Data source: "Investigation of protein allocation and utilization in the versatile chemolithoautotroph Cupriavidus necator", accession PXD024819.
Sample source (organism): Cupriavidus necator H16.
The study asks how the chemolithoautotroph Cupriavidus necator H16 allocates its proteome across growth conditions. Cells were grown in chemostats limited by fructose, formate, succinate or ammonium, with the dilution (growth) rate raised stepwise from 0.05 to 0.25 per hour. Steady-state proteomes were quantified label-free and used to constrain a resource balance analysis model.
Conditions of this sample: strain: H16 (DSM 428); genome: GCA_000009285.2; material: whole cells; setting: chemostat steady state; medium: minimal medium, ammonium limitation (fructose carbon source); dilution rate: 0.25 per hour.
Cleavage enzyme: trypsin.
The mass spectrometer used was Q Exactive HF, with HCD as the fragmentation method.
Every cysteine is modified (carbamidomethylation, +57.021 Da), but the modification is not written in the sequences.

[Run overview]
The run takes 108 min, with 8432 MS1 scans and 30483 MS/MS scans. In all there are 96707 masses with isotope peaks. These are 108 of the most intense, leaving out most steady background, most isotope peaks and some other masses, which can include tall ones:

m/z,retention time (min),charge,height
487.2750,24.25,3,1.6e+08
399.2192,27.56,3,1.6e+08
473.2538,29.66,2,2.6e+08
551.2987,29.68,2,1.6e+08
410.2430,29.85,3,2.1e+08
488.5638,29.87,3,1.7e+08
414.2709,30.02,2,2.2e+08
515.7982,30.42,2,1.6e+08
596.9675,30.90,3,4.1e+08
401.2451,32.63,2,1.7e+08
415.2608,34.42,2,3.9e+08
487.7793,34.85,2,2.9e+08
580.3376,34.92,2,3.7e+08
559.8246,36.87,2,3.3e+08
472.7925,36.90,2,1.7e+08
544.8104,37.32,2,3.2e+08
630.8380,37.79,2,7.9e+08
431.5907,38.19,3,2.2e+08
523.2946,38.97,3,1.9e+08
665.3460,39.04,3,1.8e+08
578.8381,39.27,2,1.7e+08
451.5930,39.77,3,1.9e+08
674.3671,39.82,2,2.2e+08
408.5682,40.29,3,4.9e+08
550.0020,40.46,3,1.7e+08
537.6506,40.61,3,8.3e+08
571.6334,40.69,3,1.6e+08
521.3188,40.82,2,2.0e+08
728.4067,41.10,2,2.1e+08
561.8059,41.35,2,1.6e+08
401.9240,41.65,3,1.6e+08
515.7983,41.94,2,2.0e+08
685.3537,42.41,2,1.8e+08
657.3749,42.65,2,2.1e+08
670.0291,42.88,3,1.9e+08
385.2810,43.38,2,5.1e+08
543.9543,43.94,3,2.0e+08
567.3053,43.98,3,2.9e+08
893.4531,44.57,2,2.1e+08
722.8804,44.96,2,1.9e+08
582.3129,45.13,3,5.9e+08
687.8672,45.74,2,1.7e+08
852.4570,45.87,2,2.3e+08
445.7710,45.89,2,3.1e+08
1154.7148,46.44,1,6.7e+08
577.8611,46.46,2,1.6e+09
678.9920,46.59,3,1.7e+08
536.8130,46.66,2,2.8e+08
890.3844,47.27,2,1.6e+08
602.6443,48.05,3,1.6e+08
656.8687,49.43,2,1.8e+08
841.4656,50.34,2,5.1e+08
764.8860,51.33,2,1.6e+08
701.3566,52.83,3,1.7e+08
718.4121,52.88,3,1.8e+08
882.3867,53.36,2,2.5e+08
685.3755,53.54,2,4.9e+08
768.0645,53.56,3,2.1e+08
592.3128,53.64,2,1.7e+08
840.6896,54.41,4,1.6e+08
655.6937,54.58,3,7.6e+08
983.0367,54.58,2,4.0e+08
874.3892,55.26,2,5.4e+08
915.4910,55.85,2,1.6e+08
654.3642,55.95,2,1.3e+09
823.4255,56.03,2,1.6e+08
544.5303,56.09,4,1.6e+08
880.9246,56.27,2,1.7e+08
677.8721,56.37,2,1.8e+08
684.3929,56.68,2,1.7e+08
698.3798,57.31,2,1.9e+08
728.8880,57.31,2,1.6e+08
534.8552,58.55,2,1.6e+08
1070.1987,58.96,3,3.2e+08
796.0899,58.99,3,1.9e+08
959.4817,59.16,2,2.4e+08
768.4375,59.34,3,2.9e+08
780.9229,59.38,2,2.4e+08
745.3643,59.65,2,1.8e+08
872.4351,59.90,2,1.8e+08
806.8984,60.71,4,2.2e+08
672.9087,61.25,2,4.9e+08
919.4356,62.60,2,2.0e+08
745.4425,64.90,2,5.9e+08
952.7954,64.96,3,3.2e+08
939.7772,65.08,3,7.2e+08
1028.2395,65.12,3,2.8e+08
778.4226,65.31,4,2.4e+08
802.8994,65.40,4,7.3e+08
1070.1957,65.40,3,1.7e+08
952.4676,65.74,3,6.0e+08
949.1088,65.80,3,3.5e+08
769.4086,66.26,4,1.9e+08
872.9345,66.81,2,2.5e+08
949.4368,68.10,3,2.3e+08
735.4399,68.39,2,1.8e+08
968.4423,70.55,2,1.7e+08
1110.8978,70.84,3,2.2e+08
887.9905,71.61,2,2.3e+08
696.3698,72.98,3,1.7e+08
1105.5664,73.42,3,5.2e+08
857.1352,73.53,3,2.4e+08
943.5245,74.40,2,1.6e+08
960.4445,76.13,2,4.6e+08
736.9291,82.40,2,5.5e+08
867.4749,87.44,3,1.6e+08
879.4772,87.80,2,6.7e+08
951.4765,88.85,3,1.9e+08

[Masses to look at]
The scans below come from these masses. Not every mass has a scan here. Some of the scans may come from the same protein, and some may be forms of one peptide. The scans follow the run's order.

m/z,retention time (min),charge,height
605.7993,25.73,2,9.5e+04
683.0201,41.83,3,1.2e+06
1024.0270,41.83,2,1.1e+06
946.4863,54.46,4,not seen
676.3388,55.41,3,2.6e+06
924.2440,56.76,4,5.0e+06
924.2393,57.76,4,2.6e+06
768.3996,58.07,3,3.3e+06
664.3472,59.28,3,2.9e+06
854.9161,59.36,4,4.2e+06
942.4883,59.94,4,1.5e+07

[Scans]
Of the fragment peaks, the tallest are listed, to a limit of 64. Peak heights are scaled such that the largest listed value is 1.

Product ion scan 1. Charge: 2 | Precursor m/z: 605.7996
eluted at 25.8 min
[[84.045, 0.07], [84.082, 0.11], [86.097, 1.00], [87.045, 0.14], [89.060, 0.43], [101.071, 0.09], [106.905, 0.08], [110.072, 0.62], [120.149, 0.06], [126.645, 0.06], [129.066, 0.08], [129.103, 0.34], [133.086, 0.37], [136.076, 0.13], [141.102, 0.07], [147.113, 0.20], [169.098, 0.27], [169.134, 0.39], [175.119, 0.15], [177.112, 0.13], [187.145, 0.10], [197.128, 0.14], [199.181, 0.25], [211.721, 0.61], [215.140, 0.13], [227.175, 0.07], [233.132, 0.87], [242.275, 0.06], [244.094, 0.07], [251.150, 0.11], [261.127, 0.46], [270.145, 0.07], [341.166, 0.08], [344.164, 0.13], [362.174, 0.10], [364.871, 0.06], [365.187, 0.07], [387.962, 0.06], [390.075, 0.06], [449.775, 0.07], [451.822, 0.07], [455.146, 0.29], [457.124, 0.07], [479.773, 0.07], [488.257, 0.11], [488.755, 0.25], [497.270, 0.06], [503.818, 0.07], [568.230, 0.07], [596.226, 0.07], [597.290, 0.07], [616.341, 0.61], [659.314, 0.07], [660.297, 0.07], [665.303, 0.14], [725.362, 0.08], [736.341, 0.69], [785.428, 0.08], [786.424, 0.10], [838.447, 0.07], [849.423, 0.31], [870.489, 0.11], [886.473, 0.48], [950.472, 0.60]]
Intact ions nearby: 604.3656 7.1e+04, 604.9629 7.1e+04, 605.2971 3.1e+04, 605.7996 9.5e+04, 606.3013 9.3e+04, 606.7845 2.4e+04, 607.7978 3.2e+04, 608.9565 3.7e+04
Proposed peptide: M[Oxidation]ITIATNM[Oxidation]AGR 99%
Peaks accounted for:
[[84.045, 0.07] (?), [84.082, 0.11] (?), [86.097, 1.00] (L/I immonium), [87.045, 0.14] (?), [89.060, 0.43] (?), [101.071, 0.09] (?), [106.905, 0.08] (?), [110.072, 0.62] (?), [120.149, 0.06] (?), [126.645, 0.06] (?), [129.066, 0.08] (?), [129.103, 0.34] (?), [133.086, 0.37] (?), [136.076, 0.13] (?), [141.102, 0.07] (?), [147.113, 0.20] (?), [169.098, 0.27] (?), [169.134, 0.39] (?), [175.119, 0.15] (y1), [177.112, 0.13] (?), [187.145, 0.10] (?), [197.128, 0.14] (b2-CH4SO), [199.181, 0.25] (?), [211.721, 0.61] (?), [215.140, 0.13] (?), [227.175, 0.07] (?), [233.132, 0.87] (a2), [242.275, 0.06] (?), [244.094, 0.07] (?), [251.150, 0.11] (?), [261.127, 0.46] (b2), [270.145, 0.07] (?), [341.166, 0.08] (?), [344.164, 0.13] (b3-H2O), [362.174, 0.10] (b3), [364.871, 0.06] (?), [365.187, 0.07] (?), [387.962, 0.06] (?), [390.075, 0.06] (?), [449.775, 0.07] (?), [451.822, 0.07] (?), [455.146, 0.29] (?), [457.124, 0.07] (?), [479.773, 0.07] (?), [488.257, 0.11] (?), [488.755, 0.25] (?), [497.270, 0.06] (?), [503.818, 0.07] (?), [568.230, 0.07] (?), [596.226, 0.07] (?), [597.290, 0.07] (prec-NH3 2+), [616.341, 0.61] (?), [659.314, 0.07] (?), [660.297, 0.07] (?), [665.303, 0.14] (y6), [725.362, 0.08] (?), [736.341, 0.69] (y7), [785.428, 0.08] (y8-CH4SO), [786.424, 0.10] (?), [838.447, 0.07] (?), [849.423, 0.31] (y8), [870.489, 0.11] (?), [886.473, 0.48] (y9-CH4SO), [950.472, 0.60] (y9)]

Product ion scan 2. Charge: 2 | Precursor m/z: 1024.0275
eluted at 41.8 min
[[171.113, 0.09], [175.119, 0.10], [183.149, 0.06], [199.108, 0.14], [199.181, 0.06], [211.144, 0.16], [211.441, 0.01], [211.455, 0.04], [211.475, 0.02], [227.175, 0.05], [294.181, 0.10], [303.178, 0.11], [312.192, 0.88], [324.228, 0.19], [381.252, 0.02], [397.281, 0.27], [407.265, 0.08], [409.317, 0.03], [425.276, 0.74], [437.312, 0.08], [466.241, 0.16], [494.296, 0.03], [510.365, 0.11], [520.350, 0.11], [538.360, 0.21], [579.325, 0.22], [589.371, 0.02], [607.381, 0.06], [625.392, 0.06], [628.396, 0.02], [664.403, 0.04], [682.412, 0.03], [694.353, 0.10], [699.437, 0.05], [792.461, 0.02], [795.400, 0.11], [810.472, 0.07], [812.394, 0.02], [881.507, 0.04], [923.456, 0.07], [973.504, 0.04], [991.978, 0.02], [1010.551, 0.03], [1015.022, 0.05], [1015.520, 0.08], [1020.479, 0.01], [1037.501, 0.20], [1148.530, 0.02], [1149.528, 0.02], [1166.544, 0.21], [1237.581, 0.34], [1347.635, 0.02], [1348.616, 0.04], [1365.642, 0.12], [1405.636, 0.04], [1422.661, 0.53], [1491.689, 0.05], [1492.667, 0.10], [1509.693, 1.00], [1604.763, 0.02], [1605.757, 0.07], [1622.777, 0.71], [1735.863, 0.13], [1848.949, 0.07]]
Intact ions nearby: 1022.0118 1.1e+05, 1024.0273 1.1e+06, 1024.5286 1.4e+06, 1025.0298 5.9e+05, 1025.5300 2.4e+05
Proposed peptide: TPLIISGQAENQTDLYQR 99%
Peaks accounted for:
[[171.113, 0.09] (a2), [175.119, 0.10] (y1), [183.149, 0.06] (PL-CO internal), [199.108, 0.14] (b2), [199.181, 0.06] (LI-CO internal), [211.144, 0.16] (PL internal), [211.441, 0.01] (?), [211.455, 0.04] (?), [211.475, 0.02] (?), [227.175, 0.05] (LI internal), [294.181, 0.10] (b3-H2O), [303.178, 0.11] (y2), [312.192, 0.88] (b3), [324.228, 0.19] (PLI internal), [381.252, 0.02] (?), [397.281, 0.27] (a4), [407.265, 0.08] (b4-H2O), [409.317, 0.03] (?), [425.276, 0.74] (b4), [437.312, 0.08] (PLII internal), [466.241, 0.16] (y3), [494.296, 0.03] (?), [510.365, 0.11] (a5), [520.350, 0.11] (b5-H2O), [538.360, 0.21] (b5), [579.325, 0.22] (y4), [589.371, 0.02] (?), [607.381, 0.06] (b6-H2O), [625.392, 0.06] (b6), [628.396, 0.02] (?), [664.403, 0.04] (b7-H2O), [682.412, 0.03] (b7), [694.353, 0.10] (y5), [699.437, 0.05] (?), [792.461, 0.02] (b8-H2O), [795.400, 0.11] (y6), [810.472, 0.07] (b8), [812.394, 0.02] (?), [881.507, 0.04] (b9), [923.456, 0.07] (y7), [973.504, 0.04] (y17 2+), [991.978, 0.02] (?), [1010.551, 0.03] (b10), [1015.022, 0.05] (prec-H2O 2+), [1015.520, 0.08] (prec-NH3 2+), [1020.479, 0.01] (y8-NH3), [1037.501, 0.20] (y8), [1148.530, 0.02] (y9-H2O), [1149.528, 0.02] (y9-H2O M+1), [1166.544, 0.21] (y9), [1237.581, 0.34] (y10), [1347.635, 0.02] (y11-H2O), [1348.616, 0.04] (y11-NH3), [1365.642, 0.12] (y11), [1405.636, 0.04] (y12-NH3), [1422.661, 0.53] (y12), [1491.689, 0.05] (y13-H2O), [1492.667, 0.10] (y13-NH3), [1509.693, 1.00] (y13), [1604.763, 0.02] (y14-H2O), [1605.757, 0.07] (y14-NH3), [1622.777, 0.71] (y14), [1735.863, 0.13] (y15), [1848.949, 0.07] (y16)]

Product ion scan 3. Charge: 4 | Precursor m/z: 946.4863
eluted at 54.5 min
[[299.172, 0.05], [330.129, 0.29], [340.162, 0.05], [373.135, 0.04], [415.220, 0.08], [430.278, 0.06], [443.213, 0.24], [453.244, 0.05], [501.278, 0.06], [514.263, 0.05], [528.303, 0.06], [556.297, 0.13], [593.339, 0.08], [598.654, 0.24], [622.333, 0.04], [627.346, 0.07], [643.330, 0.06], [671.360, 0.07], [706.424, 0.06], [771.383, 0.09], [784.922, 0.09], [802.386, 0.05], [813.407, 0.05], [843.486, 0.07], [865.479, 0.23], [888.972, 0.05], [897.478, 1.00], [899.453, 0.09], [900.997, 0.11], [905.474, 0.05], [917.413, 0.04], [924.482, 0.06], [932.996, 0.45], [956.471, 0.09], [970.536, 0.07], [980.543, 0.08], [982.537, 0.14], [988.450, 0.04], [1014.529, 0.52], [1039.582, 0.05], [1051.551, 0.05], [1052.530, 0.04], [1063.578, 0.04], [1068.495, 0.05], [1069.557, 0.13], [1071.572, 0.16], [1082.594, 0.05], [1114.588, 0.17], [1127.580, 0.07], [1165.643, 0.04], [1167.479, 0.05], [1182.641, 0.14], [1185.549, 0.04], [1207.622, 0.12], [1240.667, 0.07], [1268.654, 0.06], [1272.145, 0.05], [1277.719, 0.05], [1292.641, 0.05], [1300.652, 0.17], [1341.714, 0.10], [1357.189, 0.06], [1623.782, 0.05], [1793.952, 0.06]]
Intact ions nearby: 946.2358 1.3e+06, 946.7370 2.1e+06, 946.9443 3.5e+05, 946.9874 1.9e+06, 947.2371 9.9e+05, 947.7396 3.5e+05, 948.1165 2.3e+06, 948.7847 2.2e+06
Proposed peptide: AEEILSQQGLIGEGESLYAPQNITLM[Oxidation]HHLYAALR via the M+1 peak 99%
Peaks accounted for:
[[299.172, 0.05] (QGL internal), [330.129, 0.29] (b3), [340.162, 0.05] (PQN internal), [373.135, 0.04] (GEGE internal), [415.220, 0.08] (a4), [430.278, 0.06] (y4), [443.213, 0.24] (b4), [453.244, 0.05] (PQNI internal), [501.278, 0.06] (?), [514.263, 0.05] (?), [528.303, 0.06] (a5), [556.297, 0.13] (b5), [593.339, 0.08] (y5), [598.654, 0.24] (y15 3+), [622.333, 0.04] (y16 3+), [627.346, 0.07] (?), [643.330, 0.06] (b6), [671.360, 0.07] (y11 2+), [706.424, 0.06] (y6), [771.383, 0.09] (b7), [784.922, 0.09] (y13 2+), [802.386, 0.05] (?), [813.407, 0.05] (?), [843.486, 0.07] (y7), [865.479, 0.23] (y15-CH4SO 2+), [888.972, 0.05] (y15-NH3 2+), [897.478, 1.00] (y15 2+), [899.453, 0.09] (b8), [900.997, 0.11] (y16-CH4SO 2+), [905.474, 0.05] (?), [917.413, 0.04] (?), [924.482, 0.06] (y16-NH3 2+), [932.996, 0.45] (y16 2+), [956.471, 0.09] (b9), [970.536, 0.07] (?), [980.543, 0.08] (y8), [982.537, 0.14] (y17-CH4SO 2+), [988.450, 0.04] (?), [1014.529, 0.52] (y17 2+), [1039.582, 0.05] (?), [1051.551, 0.05] (b10-H2O), [1052.530, 0.04] (b10-NH3), [1063.578, 0.04] (y9-CH4SO), [1068.495, 0.05] (?), [1069.557, 0.13] (b10), [1071.572, 0.16] (?), [1082.594, 0.05] (y19-CH4SO 2+), [1114.588, 0.17] (y19 2+), [1127.580, 0.07] (y9), [1165.643, 0.04] (?), [1167.479, 0.05] (?), [1182.641, 0.14] (b11), [1185.549, 0.04] (?), [1207.622, 0.12] (y21 2+), [1240.667, 0.07] (y10), [1268.654, 0.06] (y23-CH4SO 2+), [1272.145, 0.05] (y22 2+), [1277.719, 0.05] (y11-CH4SO), [1292.641, 0.05] (?), [1300.652, 0.17] (y23 2+), [1341.714, 0.10] (y11), [1357.189, 0.06] (y24 2+), [1623.782, 0.05] (b16-H2O), [1793.952, 0.06] (y15)]

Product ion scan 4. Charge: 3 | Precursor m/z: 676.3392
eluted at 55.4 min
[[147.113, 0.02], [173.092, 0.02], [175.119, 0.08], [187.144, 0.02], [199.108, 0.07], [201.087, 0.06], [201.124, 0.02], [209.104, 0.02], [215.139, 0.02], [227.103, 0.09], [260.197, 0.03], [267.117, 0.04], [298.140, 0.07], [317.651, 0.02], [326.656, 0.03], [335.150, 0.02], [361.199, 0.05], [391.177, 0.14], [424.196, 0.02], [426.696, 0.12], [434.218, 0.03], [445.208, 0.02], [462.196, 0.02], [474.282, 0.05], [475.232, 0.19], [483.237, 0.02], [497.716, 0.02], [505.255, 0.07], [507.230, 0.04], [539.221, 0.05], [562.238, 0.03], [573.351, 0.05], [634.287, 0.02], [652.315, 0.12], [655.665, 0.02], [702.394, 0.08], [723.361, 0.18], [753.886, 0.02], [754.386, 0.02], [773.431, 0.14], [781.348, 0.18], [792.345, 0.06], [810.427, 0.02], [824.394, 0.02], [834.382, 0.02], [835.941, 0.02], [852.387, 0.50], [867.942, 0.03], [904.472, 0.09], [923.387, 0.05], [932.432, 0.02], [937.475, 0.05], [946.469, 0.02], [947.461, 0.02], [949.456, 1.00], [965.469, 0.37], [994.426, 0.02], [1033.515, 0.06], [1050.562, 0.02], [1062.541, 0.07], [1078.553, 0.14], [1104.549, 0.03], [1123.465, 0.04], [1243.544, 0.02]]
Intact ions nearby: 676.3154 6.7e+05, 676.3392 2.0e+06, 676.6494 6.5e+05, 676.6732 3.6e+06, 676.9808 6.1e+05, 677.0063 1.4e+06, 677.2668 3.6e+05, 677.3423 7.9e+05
Proposed peptide: HAGGESLEALLPEAFAVCR 99%
Peaks accounted for:
[[147.113, 0.02] (?), [173.092, 0.02] (EA-CO internal), [175.119, 0.08] (y1), [187.144, 0.02] (?), [199.108, 0.07] (PE-CO internal), [201.087, 0.06] (EA internal), [201.124, 0.02] (SL internal), [209.104, 0.02] (b2), [215.139, 0.02] (?), [227.103, 0.09] (PE internal), [260.197, 0.03] (?), [267.117, 0.04] (?), [298.140, 0.07] (PEA internal), [317.651, 0.02] (b7-H2O 2+), [326.656, 0.03] (b7 2+), [335.150, 0.02] (y2), [361.199, 0.05] (?), [391.177, 0.14] (b8 2+), [424.196, 0.02] (?), [426.696, 0.12] (b9 2+), [434.218, 0.03] (y3), [445.208, 0.02] (PEAF internal), [462.196, 0.02] (?), [474.282, 0.05] (?), [475.232, 0.19] (y8 2+), [483.237, 0.02] (b10 2+), [497.716, 0.02] (?), [505.255, 0.07] (y4), [507.230, 0.04] (?), [539.221, 0.05] (b6), [562.238, 0.03] (?), [573.351, 0.05] (?), [634.287, 0.02] (?), [652.315, 0.12] (?), [655.665, 0.02] (?), [702.394, 0.08] (?), [723.361, 0.18] (y6), [753.886, 0.02] (?), [754.386, 0.02] (?), [773.431, 0.14] (?), [781.348, 0.18] (b8), [792.345, 0.06] (?), [810.427, 0.02] (?), [824.394, 0.02] (a9), [834.382, 0.02] (b9-H2O), [835.941, 0.02] (?), [852.387, 0.50] (b9), [867.942, 0.03] (?), [904.472, 0.09] (?), [923.387, 0.05] (?), [932.432, 0.02] (y8-NH3), [937.475, 0.05] (a10), [946.469, 0.02] (?), [947.461, 0.02] (b10-H2O), [949.456, 1.00] (y8), [965.469, 0.37] (b10), [994.426, 0.02] (?), [1033.515, 0.06] (?), [1050.562, 0.02] (a11), [1062.541, 0.07] (y9), [1078.553, 0.14] (b11), [1104.549, 0.03] (?), [1123.465, 0.04] (?), [1243.544, 0.02] (?)]

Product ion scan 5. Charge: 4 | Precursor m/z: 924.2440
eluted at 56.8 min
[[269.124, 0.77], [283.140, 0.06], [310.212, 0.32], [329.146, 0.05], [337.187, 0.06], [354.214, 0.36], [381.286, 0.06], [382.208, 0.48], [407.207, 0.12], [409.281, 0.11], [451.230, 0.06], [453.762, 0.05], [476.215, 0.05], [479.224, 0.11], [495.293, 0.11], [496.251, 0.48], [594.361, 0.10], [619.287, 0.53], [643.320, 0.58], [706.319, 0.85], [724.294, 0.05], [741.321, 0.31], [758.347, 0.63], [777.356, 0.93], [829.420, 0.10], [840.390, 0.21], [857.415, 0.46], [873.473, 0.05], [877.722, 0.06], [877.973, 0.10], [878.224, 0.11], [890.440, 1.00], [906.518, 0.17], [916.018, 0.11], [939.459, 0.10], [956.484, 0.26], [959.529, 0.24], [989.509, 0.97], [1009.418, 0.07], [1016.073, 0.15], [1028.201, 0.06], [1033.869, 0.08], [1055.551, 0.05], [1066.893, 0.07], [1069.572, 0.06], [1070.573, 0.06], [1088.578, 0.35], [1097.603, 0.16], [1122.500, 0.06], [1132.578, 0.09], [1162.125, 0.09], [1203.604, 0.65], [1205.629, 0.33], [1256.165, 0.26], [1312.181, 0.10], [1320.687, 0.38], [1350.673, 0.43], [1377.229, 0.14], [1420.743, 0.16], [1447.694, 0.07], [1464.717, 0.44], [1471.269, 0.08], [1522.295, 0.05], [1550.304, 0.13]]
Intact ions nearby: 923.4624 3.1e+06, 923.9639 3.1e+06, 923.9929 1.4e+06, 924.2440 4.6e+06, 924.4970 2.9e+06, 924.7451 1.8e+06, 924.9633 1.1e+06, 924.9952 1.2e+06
Proposed peptide: GQPVLVGTTSIETSEYLSGLLDREQLPHQVLNAK via the M+1 peak 90%
Peaks accounted for:
[[269.124, 0.77] (?), [283.140, 0.06] (b3), [310.212, 0.32] (PVL internal), [329.146, 0.05] (?), [337.187, 0.06] (?), [354.214, 0.36] (a4), [381.286, 0.06] (?), [382.208, 0.48] (b4), [407.207, 0.12] (?), [409.281, 0.11] (PVLV internal), [451.230, 0.06] (?), [453.762, 0.05] (y8 2+), [476.215, 0.05] (?), [479.224, 0.11] (?), [495.293, 0.11] (b5), [496.251, 0.48] (?), [594.361, 0.10] (b6), [619.287, 0.53] (?), [643.320, 0.58] (?), [706.319, 0.85] (?), [724.294, 0.05] (?), [741.321, 0.31] (?), [758.347, 0.63] (?), [777.356, 0.93] (?), [829.420, 0.10] (?), [840.390, 0.21] (?), [857.415, 0.46] (?), [873.473, 0.05] (?), [877.722, 0.06] (y32 4+), [877.973, 0.10] (y32 4+ M+1), [878.224, 0.11] (y32 4+ M+2), [890.440, 1.00] (?), [906.518, 0.17] (y8), [916.018, 0.11] (y16 2+), [939.459, 0.10] (?), [956.484, 0.26] (?), [959.529, 0.24] (y17 2+), [989.509, 0.97] (?), [1009.418, 0.07] (?), [1016.073, 0.15] (y18 2+), [1028.201, 0.06] (?), [1033.869, 0.08] (y28 3+), [1055.551, 0.05] (?), [1066.893, 0.07] (y29 3+), [1069.572, 0.06] (?), [1070.573, 0.06] (?), [1088.578, 0.35] (?), [1097.603, 0.16] (y19 2+), [1122.500, 0.06] (?), [1132.578, 0.09] (?), [1162.125, 0.09] (y20 2+), [1203.604, 0.65] (?), [1205.629, 0.33] (?), [1256.165, 0.26] (y22 2+), [1312.181, 0.10] (y23-NH3 2+), [1320.687, 0.38] (y23 2+), [1350.673, 0.43] (?), [1377.229, 0.14] (y24 2+), [1420.743, 0.16] (y25 2+), [1447.694, 0.07] (?), [1464.717, 0.44] (?), [1471.269, 0.08] (y26 2+), [1522.295, 0.05] (?), [1550.304, 0.13] (y28 2+)]

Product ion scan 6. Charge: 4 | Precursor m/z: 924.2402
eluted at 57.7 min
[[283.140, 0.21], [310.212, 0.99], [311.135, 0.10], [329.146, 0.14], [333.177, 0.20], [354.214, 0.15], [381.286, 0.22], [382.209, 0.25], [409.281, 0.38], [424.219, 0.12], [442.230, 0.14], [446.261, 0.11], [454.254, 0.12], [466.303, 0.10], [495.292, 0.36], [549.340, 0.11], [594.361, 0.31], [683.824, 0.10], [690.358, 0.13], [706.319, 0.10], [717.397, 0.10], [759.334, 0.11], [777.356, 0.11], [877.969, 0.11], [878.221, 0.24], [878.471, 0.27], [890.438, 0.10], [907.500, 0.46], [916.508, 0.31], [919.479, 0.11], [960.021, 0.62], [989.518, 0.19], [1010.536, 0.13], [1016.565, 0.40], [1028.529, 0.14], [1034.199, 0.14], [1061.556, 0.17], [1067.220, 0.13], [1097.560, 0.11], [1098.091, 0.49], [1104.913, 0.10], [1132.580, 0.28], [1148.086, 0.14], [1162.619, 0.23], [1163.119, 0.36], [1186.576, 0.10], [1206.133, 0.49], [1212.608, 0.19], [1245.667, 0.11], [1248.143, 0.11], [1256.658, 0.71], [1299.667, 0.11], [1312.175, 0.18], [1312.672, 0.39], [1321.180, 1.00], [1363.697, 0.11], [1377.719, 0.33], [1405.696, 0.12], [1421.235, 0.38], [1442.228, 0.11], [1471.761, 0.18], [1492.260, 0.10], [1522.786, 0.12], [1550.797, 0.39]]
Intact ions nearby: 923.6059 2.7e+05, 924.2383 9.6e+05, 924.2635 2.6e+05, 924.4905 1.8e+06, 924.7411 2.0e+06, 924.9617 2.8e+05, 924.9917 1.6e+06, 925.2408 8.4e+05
Proposed peptide: GQPVLVGTTSIETSEYLSGLLDREQLPHQVLN[Deamidated]AK 95%
Peaks accounted for:
[[283.140, 0.21] (b3), [310.212, 0.99] (PVL internal), [311.135, 0.10] (?), [329.146, 0.14] (?), [333.177, 0.20] (y3), [354.214, 0.15] (a4), [381.286, 0.22] (?), [382.209, 0.25] (b4), [409.281, 0.38] (PVLV internal), [424.219, 0.12] (?), [442.230, 0.14] (?), [446.261, 0.11] (y4), [454.254, 0.12] (y8 2+), [466.303, 0.10] (PVLVG internal), [495.292, 0.36] (b5), [549.340, 0.11] (?), [594.361, 0.31] (b6), [683.824, 0.10] (?), [690.358, 0.13] (PHQVLN[Deamidated] internal), [706.319, 0.10] (?), [717.397, 0.10] (y12 2+), [759.334, 0.11] (?), [777.356, 0.11] (?), [877.969, 0.11] (y32 4+), [878.221, 0.24] (y32 4+ M+1), [878.471, 0.27] (y32 4+ M+2), [890.438, 0.10] (?), [907.500, 0.46] (y8), [916.508, 0.31] (y16 2+), [919.479, 0.11] (?), [960.021, 0.62] (y17 2+), [989.518, 0.19] (?), [1010.536, 0.13] (?), [1016.565, 0.40] (y18 2+), [1028.529, 0.14] (?), [1034.199, 0.14] (y28 3+), [1061.556, 0.17] (?), [1067.220, 0.13] (y29 3+), [1097.560, 0.11] (?), [1098.091, 0.49] (y19 2+), [1104.913, 0.10] (y30 3+), [1132.580, 0.28] (?), [1148.086, 0.14] (?), [1162.619, 0.23] (y20 2+), [1163.119, 0.36] (y20 2+ M+1), [1186.576, 0.10] (?), [1206.133, 0.49] (y21 2+), [1212.608, 0.19] (?), [1245.667, 0.11] (?), [1248.143, 0.11] (y22-NH3 2+), [1256.658, 0.71] (y22 2+), [1299.667, 0.11] (?), [1312.175, 0.18] (y23-H2O 2+), [1312.672, 0.39] (y23-NH3 2+), [1321.180, 1.00] (y23 2+), [1363.697, 0.11] (?), [1377.719, 0.33] (y24 2+), [1405.696, 0.12] (?), [1421.235, 0.38] (y25 2+), [1442.228, 0.11] (?), [1471.761, 0.18] (y26 2+), [1492.260, 0.10] (?), [1522.786, 0.12] (?), [1550.797, 0.39] (y28 2+)]

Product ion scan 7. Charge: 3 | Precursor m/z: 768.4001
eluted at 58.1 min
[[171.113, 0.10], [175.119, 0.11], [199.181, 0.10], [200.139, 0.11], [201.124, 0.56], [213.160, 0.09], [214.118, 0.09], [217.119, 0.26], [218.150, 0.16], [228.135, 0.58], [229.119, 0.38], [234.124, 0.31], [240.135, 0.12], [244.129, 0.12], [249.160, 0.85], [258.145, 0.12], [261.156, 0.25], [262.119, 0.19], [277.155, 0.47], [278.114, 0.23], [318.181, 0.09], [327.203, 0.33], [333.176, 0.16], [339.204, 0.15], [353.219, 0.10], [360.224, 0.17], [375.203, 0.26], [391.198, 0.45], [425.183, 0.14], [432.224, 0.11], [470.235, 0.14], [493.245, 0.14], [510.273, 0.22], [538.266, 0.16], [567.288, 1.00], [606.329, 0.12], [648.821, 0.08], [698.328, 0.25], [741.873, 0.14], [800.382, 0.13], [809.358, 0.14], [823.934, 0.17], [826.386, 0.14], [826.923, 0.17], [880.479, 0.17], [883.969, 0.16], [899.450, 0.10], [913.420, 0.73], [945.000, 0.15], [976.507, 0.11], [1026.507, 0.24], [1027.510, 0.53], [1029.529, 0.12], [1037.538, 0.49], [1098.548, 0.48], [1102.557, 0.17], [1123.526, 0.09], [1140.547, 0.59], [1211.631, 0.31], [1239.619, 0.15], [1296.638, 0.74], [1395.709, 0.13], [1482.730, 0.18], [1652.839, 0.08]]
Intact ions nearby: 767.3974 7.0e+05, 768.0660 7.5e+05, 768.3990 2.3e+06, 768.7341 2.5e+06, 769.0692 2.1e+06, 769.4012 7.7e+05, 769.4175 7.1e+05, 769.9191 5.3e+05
Proposed peptide: LYNFLGLSVGVNLSQMPHDAK 99%
Peaks accounted for:
[[171.113, 0.10] (LG internal), [175.119, 0.11] (?), [199.181, 0.10] (?), [200.139, 0.11] (y2-H2O), [201.124, 0.56] (y2-NH3), [213.160, 0.09] (?), [214.118, 0.09] (VN internal), [217.119, 0.26] (?), [218.150, 0.16] (y2), [228.135, 0.58] (NL internal), [229.119, 0.38] (?), [234.124, 0.31] (NF-CO internal), [240.135, 0.12] (GLS-H2O internal), [244.129, 0.12] (SVG internal), [249.160, 0.85] (a2), [258.145, 0.12] (GLS internal), [261.156, 0.25] (?), [262.119, 0.19] (NF internal), [277.155, 0.47] (b2), [278.114, 0.23] (YN internal), [318.181, 0.09] (FLG internal), [327.203, 0.33] (VNL internal), [333.176, 0.16] (y3), [339.204, 0.15] (?), [353.219, 0.10] (?), [360.224, 0.17] (?), [375.203, 0.26] (NFL internal), [391.198, 0.45] (b3), [425.183, 0.14] (YNF internal), [432.224, 0.11] (NFLG internal), [470.235, 0.14] (y4), [493.245, 0.14] (?), [510.273, 0.22] (a4), [538.266, 0.16] (b4), [567.288, 1.00] (y5), [606.329, 0.12] (?), [648.821, 0.08] (y12 2+), [698.328, 0.25] (y6), [741.873, 0.14] (y14 2+), [800.382, 0.13] (?), [809.358, 0.14] (y7-NH3), [823.934, 0.17] (?), [826.386, 0.14] (y7), [826.923, 0.17] (y16 2+), [880.479, 0.17] (?), [883.969, 0.16] (?), [899.450, 0.10] (?), [913.420, 0.73] (y8), [945.000, 0.15] (?), [976.507, 0.11] (?), [1026.507, 0.24] (y9), [1027.510, 0.53] (?), [1029.529, 0.12] (?), [1037.538, 0.49] (?), [1098.548, 0.48] (?), [1102.557, 0.17] (?), [1123.526, 0.09] (y10-NH3), [1140.547, 0.59] (y10), [1211.631, 0.31] (?), [1239.619, 0.15] (y11), [1296.638, 0.74] (y12), [1395.709, 0.13] (y13), [1482.730, 0.18] (y14), [1652.839, 0.08] (y16)]

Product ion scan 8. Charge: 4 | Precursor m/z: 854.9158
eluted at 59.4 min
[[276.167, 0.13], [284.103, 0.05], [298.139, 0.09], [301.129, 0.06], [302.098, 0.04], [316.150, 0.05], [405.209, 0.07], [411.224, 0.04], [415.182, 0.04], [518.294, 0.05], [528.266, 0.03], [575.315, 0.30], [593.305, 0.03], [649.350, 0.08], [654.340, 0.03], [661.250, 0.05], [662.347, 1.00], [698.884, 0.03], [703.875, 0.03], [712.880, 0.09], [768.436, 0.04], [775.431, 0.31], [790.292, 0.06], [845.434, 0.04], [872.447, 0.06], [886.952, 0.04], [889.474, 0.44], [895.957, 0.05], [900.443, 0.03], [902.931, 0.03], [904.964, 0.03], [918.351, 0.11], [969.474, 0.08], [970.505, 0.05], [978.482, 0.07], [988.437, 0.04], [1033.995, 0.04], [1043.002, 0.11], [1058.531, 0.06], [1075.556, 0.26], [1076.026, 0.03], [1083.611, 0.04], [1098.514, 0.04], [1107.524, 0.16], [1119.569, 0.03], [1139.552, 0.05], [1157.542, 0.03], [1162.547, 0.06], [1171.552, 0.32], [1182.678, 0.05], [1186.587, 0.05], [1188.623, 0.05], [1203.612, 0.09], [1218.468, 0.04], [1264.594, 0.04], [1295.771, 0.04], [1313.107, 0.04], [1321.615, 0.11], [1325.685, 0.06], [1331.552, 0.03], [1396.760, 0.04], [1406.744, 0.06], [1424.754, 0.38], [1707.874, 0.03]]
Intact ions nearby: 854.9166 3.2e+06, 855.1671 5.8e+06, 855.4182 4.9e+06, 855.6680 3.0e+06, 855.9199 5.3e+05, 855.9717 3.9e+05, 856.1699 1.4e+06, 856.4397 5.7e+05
Proposed peptide: ESVLVELFRDHVPADTM[Oxidation]EEQWNISGLETR 99%
Peaks accounted for:
[[276.167, 0.13] (y2), [284.103, 0.05] (?), [298.139, 0.09] (b3-H2O), [301.129, 0.06] (WN internal), [302.098, 0.04] (?), [316.150, 0.05] (b3), [405.209, 0.07] (y3), [411.224, 0.04] (b4-H2O), [415.182, 0.04] (?), [518.294, 0.05] (y4), [528.266, 0.03] (?), [575.315, 0.30] (y5), [593.305, 0.03] (y10-H2O 2+), [649.350, 0.08] (?), [654.340, 0.03] (b11-H2O 2+), [661.250, 0.05] (PADTM[Oxidation]E internal), [662.347, 1.00] (y6), [698.884, 0.03] (?), [703.875, 0.03] (b12-H2O 2+), [712.880, 0.09] (b12 2+), [768.436, 0.04] (?), [775.431, 0.31] (y7), [790.292, 0.06] (?), [845.434, 0.04] (b15-H2O 2+), [872.447, 0.06] (y8-NH3), [886.952, 0.04] (?), [889.474, 0.44] (y8), [895.957, 0.05] (b16-H2O 2+), [900.443, 0.03] (?), [902.931, 0.03] (?), [904.964, 0.03] (b16 2+), [918.351, 0.11] (?), [969.474, 0.08] (b17-H2O 2+), [970.505, 0.05] (?), [978.482, 0.07] (b17 2+), [988.437, 0.04] (y17-NH3 2+), [1033.995, 0.04] (b18-H2O 2+), [1043.002, 0.11] (b18 2+), [1058.531, 0.06] (y9-NH3), [1075.556, 0.26] (y9), [1076.026, 0.03] (?), [1083.611, 0.04] (?), [1098.514, 0.04] (b19-H2O 2+), [1107.524, 0.16] (b19 2+), [1119.569, 0.03] (?), [1139.552, 0.05] (prec 3+), [1157.542, 0.03] (?), [1162.547, 0.06] (b20-H2O 2+), [1171.552, 0.32] (b20 2+), [1182.678, 0.05] (?), [1186.587, 0.05] (y10-NH3), [1188.623, 0.05] (b10), [1203.612, 0.09] (y10), [1218.468, 0.04] (?), [1264.594, 0.04] (b21 2+), [1295.771, 0.04] (?), [1313.107, 0.04] (b22-NH3 2+), [1321.615, 0.11] (b22 2+), [1325.685, 0.06] (b11), [1331.552, 0.03] (?), [1396.760, 0.04] (a12), [1406.744, 0.06] (b12-H2O), [1424.754, 0.38] (b12), [1707.874, 0.03] (b15)]

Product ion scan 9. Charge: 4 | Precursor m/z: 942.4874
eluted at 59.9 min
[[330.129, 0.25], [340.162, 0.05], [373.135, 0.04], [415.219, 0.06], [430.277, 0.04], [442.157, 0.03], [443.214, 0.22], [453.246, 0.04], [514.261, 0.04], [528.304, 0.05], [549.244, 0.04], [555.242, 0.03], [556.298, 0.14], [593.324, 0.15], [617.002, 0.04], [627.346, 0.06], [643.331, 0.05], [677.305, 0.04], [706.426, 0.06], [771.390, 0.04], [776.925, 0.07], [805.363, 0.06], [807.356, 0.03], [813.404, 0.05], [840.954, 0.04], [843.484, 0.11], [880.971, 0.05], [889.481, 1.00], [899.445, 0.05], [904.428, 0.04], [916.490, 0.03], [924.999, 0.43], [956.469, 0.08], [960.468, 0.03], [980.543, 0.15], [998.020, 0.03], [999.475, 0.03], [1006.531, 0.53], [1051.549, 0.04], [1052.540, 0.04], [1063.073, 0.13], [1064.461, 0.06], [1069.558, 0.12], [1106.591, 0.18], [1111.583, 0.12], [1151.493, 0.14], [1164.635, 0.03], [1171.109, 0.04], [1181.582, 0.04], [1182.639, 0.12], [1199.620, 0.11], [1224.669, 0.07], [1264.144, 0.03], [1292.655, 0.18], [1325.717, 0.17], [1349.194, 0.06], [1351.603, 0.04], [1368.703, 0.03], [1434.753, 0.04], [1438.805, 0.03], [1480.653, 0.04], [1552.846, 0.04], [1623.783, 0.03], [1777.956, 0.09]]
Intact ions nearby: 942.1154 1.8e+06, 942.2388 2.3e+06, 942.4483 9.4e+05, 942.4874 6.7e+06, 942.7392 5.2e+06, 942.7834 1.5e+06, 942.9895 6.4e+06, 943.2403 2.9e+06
Proposed peptide: AEEILSQQGLIGEGESLYAPQNITLMHHLYAALR via the M+1 peak 99%
Peaks accounted for:
[[330.129, 0.25] (b3), [340.162, 0.05] (PQN internal), [373.135, 0.04] (GEGE internal), [415.219, 0.06] (a4), [430.277, 0.04] (y4), [442.157, 0.03] (?), [443.214, 0.22] (b4), [453.246, 0.04] (PQNI internal), [514.261, 0.04] (?), [528.304, 0.05] (a5), [549.244, 0.04] (?), [555.242, 0.03] (?), [556.298, 0.14] (b5), [593.324, 0.15] (y15 3+), [617.002, 0.04] (y16 3+), [627.346, 0.06] (?), [643.331, 0.05] (b6), [677.305, 0.04] (?), [706.426, 0.06] (y6), [771.390, 0.04] (b7), [776.925, 0.07] (y13 2+), [805.363, 0.06] (?), [807.356, 0.03] (?), [813.404, 0.05] (?), [840.954, 0.04] (y14 2+), [843.484, 0.11] (y7), [880.971, 0.05] (y15-NH3 2+), [889.481, 1.00] (y15 2+), [899.445, 0.05] (b8), [904.428, 0.04] (?), [916.490, 0.03] (y16-NH3 2+), [924.999, 0.43] (y16 2+), [956.469, 0.08] (b9), [960.468, 0.03] (?), [980.543, 0.15] (y8), [998.020, 0.03] (y17-NH3 2+), [999.475, 0.03] (?), [1006.531, 0.53] (y17 2+), [1051.549, 0.04] (b10-H2O), [1052.540, 0.04] (?), [1063.073, 0.13] (y18 2+), [1064.461, 0.06] (?), [1069.558, 0.12] (b10), [1106.591, 0.18] (y19 2+), [1111.583, 0.12] (y9), [1151.493, 0.14] (?), [1164.635, 0.03] (b11-H2O), [1171.109, 0.04] (y20 2+), [1181.582, 0.04] (?), [1182.639, 0.12] (b11), [1199.620, 0.11] (y21 2+), [1224.669, 0.07] (y10), [1264.144, 0.03] (y22 2+), [1292.655, 0.18] (y23 2+), [1325.717, 0.17] (y11), [1349.194, 0.06] (y24 2+), [1351.603, 0.04] (?), [1368.703, 0.03] (b13), [1434.753, 0.04] (?), [1438.805, 0.03] (y12), [1480.653, 0.04] (?), [1552.846, 0.04] (y13), [1623.783, 0.03] (b16-H2O), [1777.956, 0.09] (y15)]

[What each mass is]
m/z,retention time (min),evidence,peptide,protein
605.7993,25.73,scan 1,M[Oxidation]ITIATNM[Oxidation]AGR,secA
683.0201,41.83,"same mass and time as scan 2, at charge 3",TPLIISGQAENQTDLYQR,secA
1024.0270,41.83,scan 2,TPLIISGQAENQTDLYQR,secA
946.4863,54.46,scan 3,AEEILSQQGLIGEGESLYAPQNITLM[Oxidation]HHLYAALR via the M+1 peak,secA
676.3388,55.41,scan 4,HAGGESLEALLPEAFAVCR,secA
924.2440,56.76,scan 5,GQPVLVGTTSIETSEYLSGLLDREQLPHQVLNAK via the M+1 peak,secA
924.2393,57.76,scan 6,GQPVLVGTTSIETSEYLSGLLDREQLPHQVLN[Deamidated]AK,secA
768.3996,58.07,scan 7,LYNFLGLSVGVNLSQMPHDAK,secA
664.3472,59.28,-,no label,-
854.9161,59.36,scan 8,ESVLVELFRDHVPADTM[Oxidation]EEQWNISGLETR,secA
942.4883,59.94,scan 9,AEEILSQQGLIGEGESLYAPQNITLMHHLYAALR via the M+1 peak,secA

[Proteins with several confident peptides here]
- Scans 1, 2, 3, 4, 5, 6, 7, 8 and 9: 7 peptides of Protein translocase subunit SecA (secA, Q0K6N3). These scans cover residues 54-72, 146-166, 221-238, 285-318, 452-485, 502-512 and 691-719 of its 925 residues.